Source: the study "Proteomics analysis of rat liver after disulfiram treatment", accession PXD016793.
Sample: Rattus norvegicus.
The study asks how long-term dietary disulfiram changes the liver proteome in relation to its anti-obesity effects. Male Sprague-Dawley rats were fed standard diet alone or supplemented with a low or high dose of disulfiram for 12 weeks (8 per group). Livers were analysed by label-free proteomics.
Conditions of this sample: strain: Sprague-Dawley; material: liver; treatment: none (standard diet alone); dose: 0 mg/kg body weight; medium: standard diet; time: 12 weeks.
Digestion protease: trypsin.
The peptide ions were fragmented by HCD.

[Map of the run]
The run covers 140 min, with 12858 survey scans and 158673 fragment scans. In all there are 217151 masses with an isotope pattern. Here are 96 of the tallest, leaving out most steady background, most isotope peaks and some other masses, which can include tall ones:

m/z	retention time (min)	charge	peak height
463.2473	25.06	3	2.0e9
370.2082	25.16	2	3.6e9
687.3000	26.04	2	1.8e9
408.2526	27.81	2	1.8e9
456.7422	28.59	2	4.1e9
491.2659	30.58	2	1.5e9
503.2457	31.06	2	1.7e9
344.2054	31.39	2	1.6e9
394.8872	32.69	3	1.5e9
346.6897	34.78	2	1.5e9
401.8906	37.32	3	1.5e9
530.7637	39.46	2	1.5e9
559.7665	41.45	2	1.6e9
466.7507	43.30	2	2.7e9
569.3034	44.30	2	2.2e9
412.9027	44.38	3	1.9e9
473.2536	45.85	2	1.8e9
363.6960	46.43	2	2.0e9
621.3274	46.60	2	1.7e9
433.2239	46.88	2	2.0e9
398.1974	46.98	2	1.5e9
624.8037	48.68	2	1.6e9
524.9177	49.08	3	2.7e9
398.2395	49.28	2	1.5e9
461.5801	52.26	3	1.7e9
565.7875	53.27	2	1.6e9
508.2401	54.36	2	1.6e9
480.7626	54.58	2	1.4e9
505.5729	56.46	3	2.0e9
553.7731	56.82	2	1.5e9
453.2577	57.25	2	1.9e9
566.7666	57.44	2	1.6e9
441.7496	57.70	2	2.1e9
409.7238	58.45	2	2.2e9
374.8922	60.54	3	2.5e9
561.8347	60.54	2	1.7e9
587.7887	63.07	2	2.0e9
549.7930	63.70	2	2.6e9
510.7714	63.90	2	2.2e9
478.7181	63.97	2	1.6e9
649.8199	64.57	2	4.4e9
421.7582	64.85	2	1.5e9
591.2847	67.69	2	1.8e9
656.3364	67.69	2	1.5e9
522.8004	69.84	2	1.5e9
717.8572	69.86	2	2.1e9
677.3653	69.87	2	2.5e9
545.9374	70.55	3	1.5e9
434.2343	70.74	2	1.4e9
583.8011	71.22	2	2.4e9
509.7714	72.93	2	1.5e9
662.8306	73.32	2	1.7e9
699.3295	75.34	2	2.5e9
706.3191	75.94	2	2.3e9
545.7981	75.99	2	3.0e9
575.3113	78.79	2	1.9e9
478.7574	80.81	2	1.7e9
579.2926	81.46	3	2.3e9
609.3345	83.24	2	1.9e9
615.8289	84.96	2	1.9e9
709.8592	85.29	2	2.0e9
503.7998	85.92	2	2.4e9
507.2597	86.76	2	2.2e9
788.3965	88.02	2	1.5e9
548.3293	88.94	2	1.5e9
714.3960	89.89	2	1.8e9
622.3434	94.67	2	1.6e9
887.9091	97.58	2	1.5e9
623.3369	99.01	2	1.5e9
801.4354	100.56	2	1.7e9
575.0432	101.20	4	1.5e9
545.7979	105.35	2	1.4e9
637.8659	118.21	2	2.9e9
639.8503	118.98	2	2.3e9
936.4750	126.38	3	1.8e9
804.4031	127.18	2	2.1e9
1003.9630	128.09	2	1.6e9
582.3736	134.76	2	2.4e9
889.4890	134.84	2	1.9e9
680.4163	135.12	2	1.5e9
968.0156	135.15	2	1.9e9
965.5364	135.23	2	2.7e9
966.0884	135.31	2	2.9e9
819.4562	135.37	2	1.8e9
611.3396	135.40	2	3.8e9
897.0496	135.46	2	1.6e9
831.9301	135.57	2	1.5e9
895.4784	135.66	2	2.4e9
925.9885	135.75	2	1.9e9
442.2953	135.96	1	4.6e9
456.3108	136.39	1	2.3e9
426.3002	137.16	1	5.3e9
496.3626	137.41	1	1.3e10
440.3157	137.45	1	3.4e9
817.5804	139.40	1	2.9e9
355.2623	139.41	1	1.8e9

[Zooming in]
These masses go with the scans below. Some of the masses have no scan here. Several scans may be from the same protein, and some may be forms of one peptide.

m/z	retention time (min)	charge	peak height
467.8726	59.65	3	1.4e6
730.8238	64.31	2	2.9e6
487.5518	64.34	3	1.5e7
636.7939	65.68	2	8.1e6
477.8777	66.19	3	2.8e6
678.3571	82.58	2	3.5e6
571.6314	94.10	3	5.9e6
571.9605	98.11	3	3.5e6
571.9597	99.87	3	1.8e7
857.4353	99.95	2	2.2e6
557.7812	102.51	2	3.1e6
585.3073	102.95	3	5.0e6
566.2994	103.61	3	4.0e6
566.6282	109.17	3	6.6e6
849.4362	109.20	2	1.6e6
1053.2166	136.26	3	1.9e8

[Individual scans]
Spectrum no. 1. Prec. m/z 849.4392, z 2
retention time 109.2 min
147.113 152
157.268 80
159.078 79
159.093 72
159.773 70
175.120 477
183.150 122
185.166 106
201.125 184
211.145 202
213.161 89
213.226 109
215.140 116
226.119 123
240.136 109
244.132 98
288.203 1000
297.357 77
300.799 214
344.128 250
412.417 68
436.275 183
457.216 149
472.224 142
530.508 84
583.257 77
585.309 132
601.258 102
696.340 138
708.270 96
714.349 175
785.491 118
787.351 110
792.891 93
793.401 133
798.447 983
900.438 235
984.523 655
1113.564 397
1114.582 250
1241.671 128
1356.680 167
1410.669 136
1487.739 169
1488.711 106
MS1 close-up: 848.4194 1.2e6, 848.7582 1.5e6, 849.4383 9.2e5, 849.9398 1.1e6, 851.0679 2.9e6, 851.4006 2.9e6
Peak labels:
imm(W) 159.093
y1 175.120
a2 183.150
b2 211.145
y2 288.203
internal PMN[+0.9840] 344.128
b4 457.216
internal PMN[+0.9840]K 472.224
b5 585.309
b6-H2O 696.340
b6 714.349
y13^2 792.891
y7 798.447
b7 900.438
y8 984.523
y9 1113.564
y10 1241.671
y11 1356.680
b12 1410.669
y12 1487.739
Interpretation: LPMN[+0.9840]KEWPANLDLR
Conf.: very strong, 99%
Runners-up: none in contention
Protein: Carbamoyl-phosphate synthase [ammonia], mitochondrial (Cps1, P07756)

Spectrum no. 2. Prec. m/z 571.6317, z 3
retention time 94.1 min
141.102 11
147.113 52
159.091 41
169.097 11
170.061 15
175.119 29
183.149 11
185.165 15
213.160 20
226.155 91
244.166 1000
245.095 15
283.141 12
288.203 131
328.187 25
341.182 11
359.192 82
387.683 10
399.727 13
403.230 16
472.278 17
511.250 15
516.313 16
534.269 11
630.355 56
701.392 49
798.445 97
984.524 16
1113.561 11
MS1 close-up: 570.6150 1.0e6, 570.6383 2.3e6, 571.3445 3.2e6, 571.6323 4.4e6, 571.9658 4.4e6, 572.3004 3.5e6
Compared with scan 1, the neutral mass is about 15.01 Da heavier. Shared peaks include that scan's y1, y2, y7, y8 and y9.
Peak labels:
imm(W) 159.091
y1 175.119
a2 183.149
internal PAN 283.141
y2 288.203
y7^2 399.727
y3 403.230
internal PANLD 511.250
y4 516.313
y5 630.355
y6 701.392
y7 798.445
y8 984.524
y9 1113.561
Interpretation: LPM[+15.9949]NKEWPANLDLR
Conf.: very strong, 99%
Runners-up: none in contention
Protein: Carbamoyl-phosphate synthase [ammonia], mitochondrial (Cps1, P07756)

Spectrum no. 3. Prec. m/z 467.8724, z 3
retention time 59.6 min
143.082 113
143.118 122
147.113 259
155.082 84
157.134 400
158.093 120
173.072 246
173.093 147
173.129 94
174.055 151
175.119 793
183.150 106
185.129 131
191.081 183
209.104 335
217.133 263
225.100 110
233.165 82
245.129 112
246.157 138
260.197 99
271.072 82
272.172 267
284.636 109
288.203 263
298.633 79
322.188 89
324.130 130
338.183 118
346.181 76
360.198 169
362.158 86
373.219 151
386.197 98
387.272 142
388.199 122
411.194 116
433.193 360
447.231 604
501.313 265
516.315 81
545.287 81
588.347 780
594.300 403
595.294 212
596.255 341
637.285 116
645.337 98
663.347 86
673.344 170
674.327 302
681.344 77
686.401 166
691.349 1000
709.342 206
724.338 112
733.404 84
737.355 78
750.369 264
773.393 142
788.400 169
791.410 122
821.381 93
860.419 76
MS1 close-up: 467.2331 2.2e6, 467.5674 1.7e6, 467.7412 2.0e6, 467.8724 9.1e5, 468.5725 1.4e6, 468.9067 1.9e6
Peak labels:
y1-NH3 158.093
y1 175.119
y2 272.172
y3 373.219
y6 674.327
y7 773.393
y8 860.419
Interpretation: M[+15.9949]C[+57.0215]HPSVD[-18.0106]GFTPR
Conf.: very weak, 30%
Runners-up: none in contention
Protein: Carbamoyl-phosphate synthase [ammonia], mitochondrial (Cps1, P07756), if the peptide is right

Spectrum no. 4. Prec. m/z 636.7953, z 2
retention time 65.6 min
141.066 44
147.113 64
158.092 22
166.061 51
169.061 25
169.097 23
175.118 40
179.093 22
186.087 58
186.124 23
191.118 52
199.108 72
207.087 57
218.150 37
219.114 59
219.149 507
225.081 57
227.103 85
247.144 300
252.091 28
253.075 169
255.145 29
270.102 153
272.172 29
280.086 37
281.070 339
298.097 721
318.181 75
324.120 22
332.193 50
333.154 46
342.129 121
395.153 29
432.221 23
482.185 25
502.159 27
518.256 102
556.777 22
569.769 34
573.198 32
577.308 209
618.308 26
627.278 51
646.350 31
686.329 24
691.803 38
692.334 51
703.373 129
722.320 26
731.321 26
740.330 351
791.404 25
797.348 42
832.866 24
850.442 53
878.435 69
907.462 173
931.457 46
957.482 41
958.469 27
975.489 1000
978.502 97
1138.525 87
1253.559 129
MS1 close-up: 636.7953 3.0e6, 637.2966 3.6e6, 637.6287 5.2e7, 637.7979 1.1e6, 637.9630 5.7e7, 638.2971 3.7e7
Peak labels:
y1-NH3 158.092
y1 175.118
y2-NH3 255.145
a2 270.102
y2 272.172
b2-H2O 280.086
b2 298.097
b3 395.153
b4 482.185
y10^2 556.777
y5 577.308
y6 692.334
y7 791.404
y8 878.435
y9-H2O 957.482
y9-NH3 958.469
y9 975.489
Interpretation: C[+57.0215]HPSVDGFTPR
Conf.: very strong, 99%
Runners-up: none in contention
Protein: Carbamoyl-phosphate synthase [ammonia], mitochondrial (Cps1, P07756)

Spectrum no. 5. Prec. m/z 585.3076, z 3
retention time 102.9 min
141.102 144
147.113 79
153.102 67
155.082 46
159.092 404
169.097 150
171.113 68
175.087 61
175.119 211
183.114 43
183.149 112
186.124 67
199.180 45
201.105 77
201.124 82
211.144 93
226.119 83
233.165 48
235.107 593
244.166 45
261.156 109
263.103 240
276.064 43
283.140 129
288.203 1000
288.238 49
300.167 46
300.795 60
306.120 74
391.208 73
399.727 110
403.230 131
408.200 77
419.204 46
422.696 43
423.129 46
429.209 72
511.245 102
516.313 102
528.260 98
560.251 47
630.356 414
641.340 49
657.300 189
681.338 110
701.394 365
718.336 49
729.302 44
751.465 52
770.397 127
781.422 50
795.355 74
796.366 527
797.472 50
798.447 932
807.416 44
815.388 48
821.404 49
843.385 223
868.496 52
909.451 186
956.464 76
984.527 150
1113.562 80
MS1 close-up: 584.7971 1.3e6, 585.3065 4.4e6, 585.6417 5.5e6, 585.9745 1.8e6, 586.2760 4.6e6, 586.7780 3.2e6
Peak labels:
internal PA-CO 141.102
imm(W) 159.092
internal PA 169.097
y1 175.119
a2 183.149
b2 211.144
internal PAN 283.140
y2 288.203
internal NK[+57.0215] 300.167
y7^2 399.727
y3 403.230
internal NK[+57.0215]E 429.209
y4 516.313
internal PMNK[+57.0215] 528.260
internal MNK[+57.0215]E 560.251
y5 630.356
b5 641.340
internal PMNK[+57.0215]E 657.300
y6 701.394
y7-NH3 781.422
y7 798.447
internal PMNK[+57.0215]EW 843.385
b7 956.464
y8 984.527
y9 1113.562
Interpretation: LPMNK[+57.0215]EWPANLDLR
Conf.: weak, 45%
Runners-up: [+57.0215]-LPMNKEWPANLDLR - very weak, 25%
The site of the modification is ambiguous.
Protein: Carbamoyl-phosphate synthase [ammonia], mitochondrial (Cps1, P07756), if the peptide is right

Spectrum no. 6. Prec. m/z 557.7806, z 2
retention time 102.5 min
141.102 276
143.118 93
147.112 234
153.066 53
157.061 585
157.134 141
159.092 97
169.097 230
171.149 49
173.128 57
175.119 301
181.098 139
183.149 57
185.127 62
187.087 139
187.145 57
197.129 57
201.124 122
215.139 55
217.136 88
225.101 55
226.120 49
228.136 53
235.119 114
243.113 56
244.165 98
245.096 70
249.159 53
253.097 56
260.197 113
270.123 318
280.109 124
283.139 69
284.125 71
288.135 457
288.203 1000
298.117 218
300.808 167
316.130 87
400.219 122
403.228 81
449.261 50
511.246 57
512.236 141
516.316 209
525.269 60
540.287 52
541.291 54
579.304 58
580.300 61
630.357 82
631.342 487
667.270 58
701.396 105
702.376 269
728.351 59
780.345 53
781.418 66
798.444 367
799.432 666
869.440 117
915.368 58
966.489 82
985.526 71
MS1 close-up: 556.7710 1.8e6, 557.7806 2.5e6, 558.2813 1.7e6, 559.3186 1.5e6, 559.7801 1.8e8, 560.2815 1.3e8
Relative to scan 2, this peptide measures about 598.33 Da lighter. Recurring here: scan 2's y1, y2, y3 and y4.
Peak labels:
internal PA-CO 141.102
imm(W) 159.092
internal PA 169.097
y1 175.119
internal PAN[+0.9840] 284.125
a2 288.135
y2 288.203
b2-H2O 298.117
b2 316.130
y7^2 400.219
y3 403.228
internal PAN[+0.9840]LD 512.236
y4 516.316
y5 631.342
y6 702.376
y7-H2O 781.418
y7 799.432
Interpretation: EWPAN[+0.9840]LDLR
Conf.: very strong, 99%
Runners-up: none in contention
Protein: Carbamoyl-phosphate synthase [ammonia], mitochondrial (Cps1, P07756)

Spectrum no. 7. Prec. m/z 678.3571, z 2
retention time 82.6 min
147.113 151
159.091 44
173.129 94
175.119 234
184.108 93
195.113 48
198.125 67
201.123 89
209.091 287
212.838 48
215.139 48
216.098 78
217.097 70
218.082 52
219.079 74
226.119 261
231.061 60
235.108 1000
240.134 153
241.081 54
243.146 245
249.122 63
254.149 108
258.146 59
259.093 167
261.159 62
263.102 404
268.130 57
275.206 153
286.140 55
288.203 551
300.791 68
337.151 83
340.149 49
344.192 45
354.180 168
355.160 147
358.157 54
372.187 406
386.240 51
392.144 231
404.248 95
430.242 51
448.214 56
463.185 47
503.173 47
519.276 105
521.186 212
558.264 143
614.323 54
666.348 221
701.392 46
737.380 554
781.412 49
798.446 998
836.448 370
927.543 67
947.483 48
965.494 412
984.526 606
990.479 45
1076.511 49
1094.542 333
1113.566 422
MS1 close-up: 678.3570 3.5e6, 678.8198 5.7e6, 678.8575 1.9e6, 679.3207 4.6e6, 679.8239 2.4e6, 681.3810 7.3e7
Compared with scan 1, this peptide measures about 342.16 Da lighter. The peaks in common include scan 1's y1, y2, y7, y8 and y9. Moved by the same mass: that scan's b5 to 243.146 (b2 here), b6 to 372.187 (b3 here), b7 to 558.264 (b4 here).
Peak labels:
imm(W) 159.091
y1 175.119
b2-NH3 226.119
b2 243.146
y2 288.203
a3 344.192
b3-H2O 354.180
b3-NH3 355.160
b3 372.187
b4 558.264
y6 701.392
y7-NH3 781.412
y7 798.446
y8 984.526
y9 1113.566
Interpretation: NKEWPANLDLR
Conf.: very strong, 99%
Runners-up: none in contention
Protein: Carbamoyl-phosphate synthase [ammonia], mitochondrial (Cps1, P07756)

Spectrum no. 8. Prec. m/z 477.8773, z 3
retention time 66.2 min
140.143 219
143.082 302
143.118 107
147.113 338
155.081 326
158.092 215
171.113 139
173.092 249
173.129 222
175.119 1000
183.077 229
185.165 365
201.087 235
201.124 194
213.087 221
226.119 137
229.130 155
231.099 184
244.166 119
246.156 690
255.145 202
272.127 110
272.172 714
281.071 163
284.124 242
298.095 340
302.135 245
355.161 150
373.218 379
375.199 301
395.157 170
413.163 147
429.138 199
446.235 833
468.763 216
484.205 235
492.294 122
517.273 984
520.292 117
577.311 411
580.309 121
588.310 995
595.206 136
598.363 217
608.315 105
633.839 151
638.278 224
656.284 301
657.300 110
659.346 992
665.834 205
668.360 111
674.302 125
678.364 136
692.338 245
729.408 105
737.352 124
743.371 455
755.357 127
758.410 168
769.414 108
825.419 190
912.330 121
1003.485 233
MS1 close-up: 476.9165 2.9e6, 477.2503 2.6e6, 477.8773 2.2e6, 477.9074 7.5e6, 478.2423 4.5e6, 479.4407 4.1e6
Compared with scan 4, this peptide measures about 159.03 Da heavier. Shared peaks include that scan's y1, y2, y5 and y6.
Peak labels:
y1-NH3 158.092
y1 175.119
y2-NH3 255.145
y2 272.172
y3 373.218
b3 429.138
internal PS[+27.9949]VDG 484.205
y4 520.292
y5 577.311
y6 692.338
b8 912.330
y9 1003.485
Interpretation: MC[+57.0215]HPS[+27.9949]VDGFTPR
Conf.: moderate, 80%
Runners-up: none in contention
Protein: Carbamoyl-phosphate synthase [ammonia], mitochondrial (Cps1, P07756), if the peptide is right

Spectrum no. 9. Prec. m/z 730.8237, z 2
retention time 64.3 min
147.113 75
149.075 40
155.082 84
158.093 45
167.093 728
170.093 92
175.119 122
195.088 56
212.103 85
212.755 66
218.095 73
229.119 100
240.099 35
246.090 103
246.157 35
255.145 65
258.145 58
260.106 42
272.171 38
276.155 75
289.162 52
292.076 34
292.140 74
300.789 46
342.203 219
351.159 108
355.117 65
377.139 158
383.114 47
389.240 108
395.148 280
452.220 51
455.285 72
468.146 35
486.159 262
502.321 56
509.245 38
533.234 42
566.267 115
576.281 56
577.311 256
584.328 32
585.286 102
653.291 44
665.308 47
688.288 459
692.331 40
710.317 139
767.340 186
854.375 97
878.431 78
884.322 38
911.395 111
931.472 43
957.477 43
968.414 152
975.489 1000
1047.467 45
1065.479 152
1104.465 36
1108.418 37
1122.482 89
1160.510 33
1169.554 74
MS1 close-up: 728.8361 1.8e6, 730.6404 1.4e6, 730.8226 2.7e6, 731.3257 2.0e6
Against scan 4, the neutral mass is about 188.06 Da heavier. The peaks in common include that scan's y1, y2, y5, y6, y8 and y9. Shifted by that mass: that scan's b2 to 486.159 (b3 here).
Peak labels:
y1-NH3 158.093
y1 175.119
y2-NH3 255.145
y2 272.171
b2 292.076
b3-H2O 468.146
b3 486.159
y10-H2O^2 576.281
y5 577.311
y10^2 585.286
y11^2 665.308
y6 692.331
y8 878.431
b7 884.322
y9-H2O 957.477
y9 975.489
y10 1169.554
Interpretation: MC[+57.0215]H[+57.0215]PSVDGFTPR
Conf.: strong, 90%
Runners-up: none in contention
Protein: Carbamoyl-phosphate synthase [ammonia], mitochondrial (Cps1, P07756)

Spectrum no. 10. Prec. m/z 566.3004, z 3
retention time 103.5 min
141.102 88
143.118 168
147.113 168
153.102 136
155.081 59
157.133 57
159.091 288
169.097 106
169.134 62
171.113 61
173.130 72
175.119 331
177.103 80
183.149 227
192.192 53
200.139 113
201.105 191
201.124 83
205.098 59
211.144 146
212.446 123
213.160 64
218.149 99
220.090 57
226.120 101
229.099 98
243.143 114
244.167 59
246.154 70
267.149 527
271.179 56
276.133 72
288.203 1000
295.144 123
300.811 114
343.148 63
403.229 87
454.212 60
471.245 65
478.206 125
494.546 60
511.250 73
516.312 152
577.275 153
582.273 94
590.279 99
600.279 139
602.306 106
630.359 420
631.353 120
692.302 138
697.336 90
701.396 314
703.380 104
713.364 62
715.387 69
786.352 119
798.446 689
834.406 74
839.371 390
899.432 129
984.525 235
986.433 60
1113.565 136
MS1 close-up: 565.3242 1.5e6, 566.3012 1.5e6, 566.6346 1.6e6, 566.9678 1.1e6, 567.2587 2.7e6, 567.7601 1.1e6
Relative to scan 1, the neutral mass is about 0.98 Da lighter. The peaks in common include scan 1's b2, y1, y2, y7, y8 and y9. Moved by the same mass: that scan's b6 to 713.364.
Peak labels:
internal PA-CO 141.102
imm(W) 159.091
internal PA 169.097
y1 175.119
a2 183.149
internal PM-CO 201.105
b2 211.144
internal PM 229.099
internal NK 243.143
y2-NH3 271.179
y2 288.203
y3 403.229
internal PANLD 511.250
y4 516.312
internal PMNKE 600.279
y5 630.359
y6 701.396
b6 713.364
y7 798.446
y8 984.525
y9 1113.565
Interpretation: LPMNKEWPANLDLR
Conf.: very strong, 99%
Runners-up: none in contention
Protein: Carbamoyl-phosphate synthase [ammonia], mitochondrial (Cps1, P07756)
Probably co-isolated: FFFDVGC[+57.0215]NK (2+), giving y1 147.113, b2 295.144, y4 478.206, y5 577.275, y6 692.302, y7 839.371, y8 986.433

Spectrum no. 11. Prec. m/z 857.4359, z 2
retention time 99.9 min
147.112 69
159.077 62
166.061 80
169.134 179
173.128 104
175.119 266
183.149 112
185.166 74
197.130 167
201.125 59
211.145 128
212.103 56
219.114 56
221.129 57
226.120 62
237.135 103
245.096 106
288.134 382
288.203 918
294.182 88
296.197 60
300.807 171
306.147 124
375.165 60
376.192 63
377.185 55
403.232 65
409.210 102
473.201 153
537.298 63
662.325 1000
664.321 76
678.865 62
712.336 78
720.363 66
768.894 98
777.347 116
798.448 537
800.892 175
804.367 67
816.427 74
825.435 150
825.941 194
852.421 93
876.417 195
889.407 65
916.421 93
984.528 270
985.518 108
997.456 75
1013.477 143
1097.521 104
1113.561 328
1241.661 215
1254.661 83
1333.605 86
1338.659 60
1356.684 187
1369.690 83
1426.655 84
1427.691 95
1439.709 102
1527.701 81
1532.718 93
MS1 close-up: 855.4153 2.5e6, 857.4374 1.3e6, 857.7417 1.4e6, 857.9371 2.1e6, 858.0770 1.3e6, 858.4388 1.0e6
Compared with scan 2, the neutral mass is about 0.98 Da heavier. Recurring here: scan 2's y1, y2, y3, y7, y8 and y9.
Peak labels:
y1 175.119
a2 183.149
b2 211.145
internal PM[+15.9949] 245.096
y2 288.203
b3-CH4SO 294.182
y3 403.232
b4-CH4SO 409.210
b4 473.201
b6-H2O 712.336
y13-CH4SO^2 768.894
y7 798.448
y13^2 800.892
prec-CH4SO^2 825.435
prec-CH4SO^2 isotope 825.941
b7-CH4SO 852.421
b7 916.421
y8 984.528
b8 1013.477
y9 1113.561
y10 1241.661
y11-H2O 1338.659
y11 1356.684
b12 1426.655
Interpretation: LPM[+15.9949]N[+0.9840]KEWPANLDLR
Conf.: very strong, 99%
Runners-up: none in contention
Protein: Carbamoyl-phosphate synthase [ammonia], mitochondrial (Cps1, P07756)

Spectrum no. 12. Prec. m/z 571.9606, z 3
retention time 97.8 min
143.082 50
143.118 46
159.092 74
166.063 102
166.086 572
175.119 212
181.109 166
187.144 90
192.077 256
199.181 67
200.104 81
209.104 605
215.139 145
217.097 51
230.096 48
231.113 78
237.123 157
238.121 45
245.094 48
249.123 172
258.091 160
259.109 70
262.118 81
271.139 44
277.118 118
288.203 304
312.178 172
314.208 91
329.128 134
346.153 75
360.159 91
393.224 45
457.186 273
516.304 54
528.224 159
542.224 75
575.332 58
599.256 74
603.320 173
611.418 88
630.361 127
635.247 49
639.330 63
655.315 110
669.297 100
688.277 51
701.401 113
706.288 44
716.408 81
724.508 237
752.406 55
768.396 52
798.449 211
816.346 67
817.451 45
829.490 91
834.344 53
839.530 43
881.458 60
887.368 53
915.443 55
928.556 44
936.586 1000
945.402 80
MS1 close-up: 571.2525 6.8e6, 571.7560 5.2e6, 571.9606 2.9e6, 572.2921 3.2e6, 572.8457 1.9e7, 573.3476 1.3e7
Peak labels:
imm(W) 159.092
y1 175.119
y2 288.203
y4 516.304
y5 630.361
y6 701.401
y7 798.449
Interpretation: LPM[+15.9949]N[+0.9840]KEWPANLDLR
Conf.: very weak, 35%
Runners-up: LPM[+15.9949]NKEWPANLDLR selected as M+1 - very weak, 25%
The 1 Da shift has two readings: isotope or deamidation.
Protein: Carbamoyl-phosphate synthase [ammonia], mitochondrial (Cps1, P07756), if the peptide is right

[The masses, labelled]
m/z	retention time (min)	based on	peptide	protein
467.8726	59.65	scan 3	M[+15.9949]C[+57.0215]HPSVD[-18.0106]GFTPR (only a guess)	Cps1, if the peptide is right
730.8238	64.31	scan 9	MC[+57.0215]H[+57.0215]PSVDGFTPR	Cps1
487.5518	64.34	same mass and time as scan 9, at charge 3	MC[+57.0215]H[+57.0215]PSVDGFTPR	Cps1
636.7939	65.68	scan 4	C[+57.0215]HPSVDGFTPR	Cps1
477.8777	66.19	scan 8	MC[+57.0215]HPS[+27.9949]VDGFTPR (uncertain)	Cps1, if the peptide is right
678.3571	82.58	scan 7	NKEWPANLDLR	Cps1
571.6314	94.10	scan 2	LPM[+15.9949]NKEWPANLDLR	Cps1
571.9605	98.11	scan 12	LPM[+15.9949]N[+0.9840]KEWPANLDLR (only a guess)	Cps1, if the peptide is right
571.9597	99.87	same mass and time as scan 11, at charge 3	LPM[+15.9949]N[+0.9840]KEWPANLDLR	Cps1
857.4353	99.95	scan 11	LPM[+15.9949]N[+0.9840]KEWPANLDLR	Cps1
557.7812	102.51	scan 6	EWPAN[+0.9840]LDLR	Cps1
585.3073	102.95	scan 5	LPMNK[+57.0215]EWPANLDLR (only a guess)	Cps1, if the peptide is right
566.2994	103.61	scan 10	LPMNKEWPANLDLR	Cps1
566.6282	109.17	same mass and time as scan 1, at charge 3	LPMN[+0.9840]KEWPANLDLR	Cps1
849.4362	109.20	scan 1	LPMN[+0.9840]KEWPANLDLR	Cps1
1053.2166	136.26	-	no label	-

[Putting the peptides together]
- Scans 1, 2, 4, 6, 7, 9, 10 and 11: 5 peptides of Carbamoyl-phosphate synthase [ammonia], mitochondrial (Cps1, P07756). These scans cover residues 815-840 of its 1500 residues. Scans 3, 5, 8 and 12 may belong here too.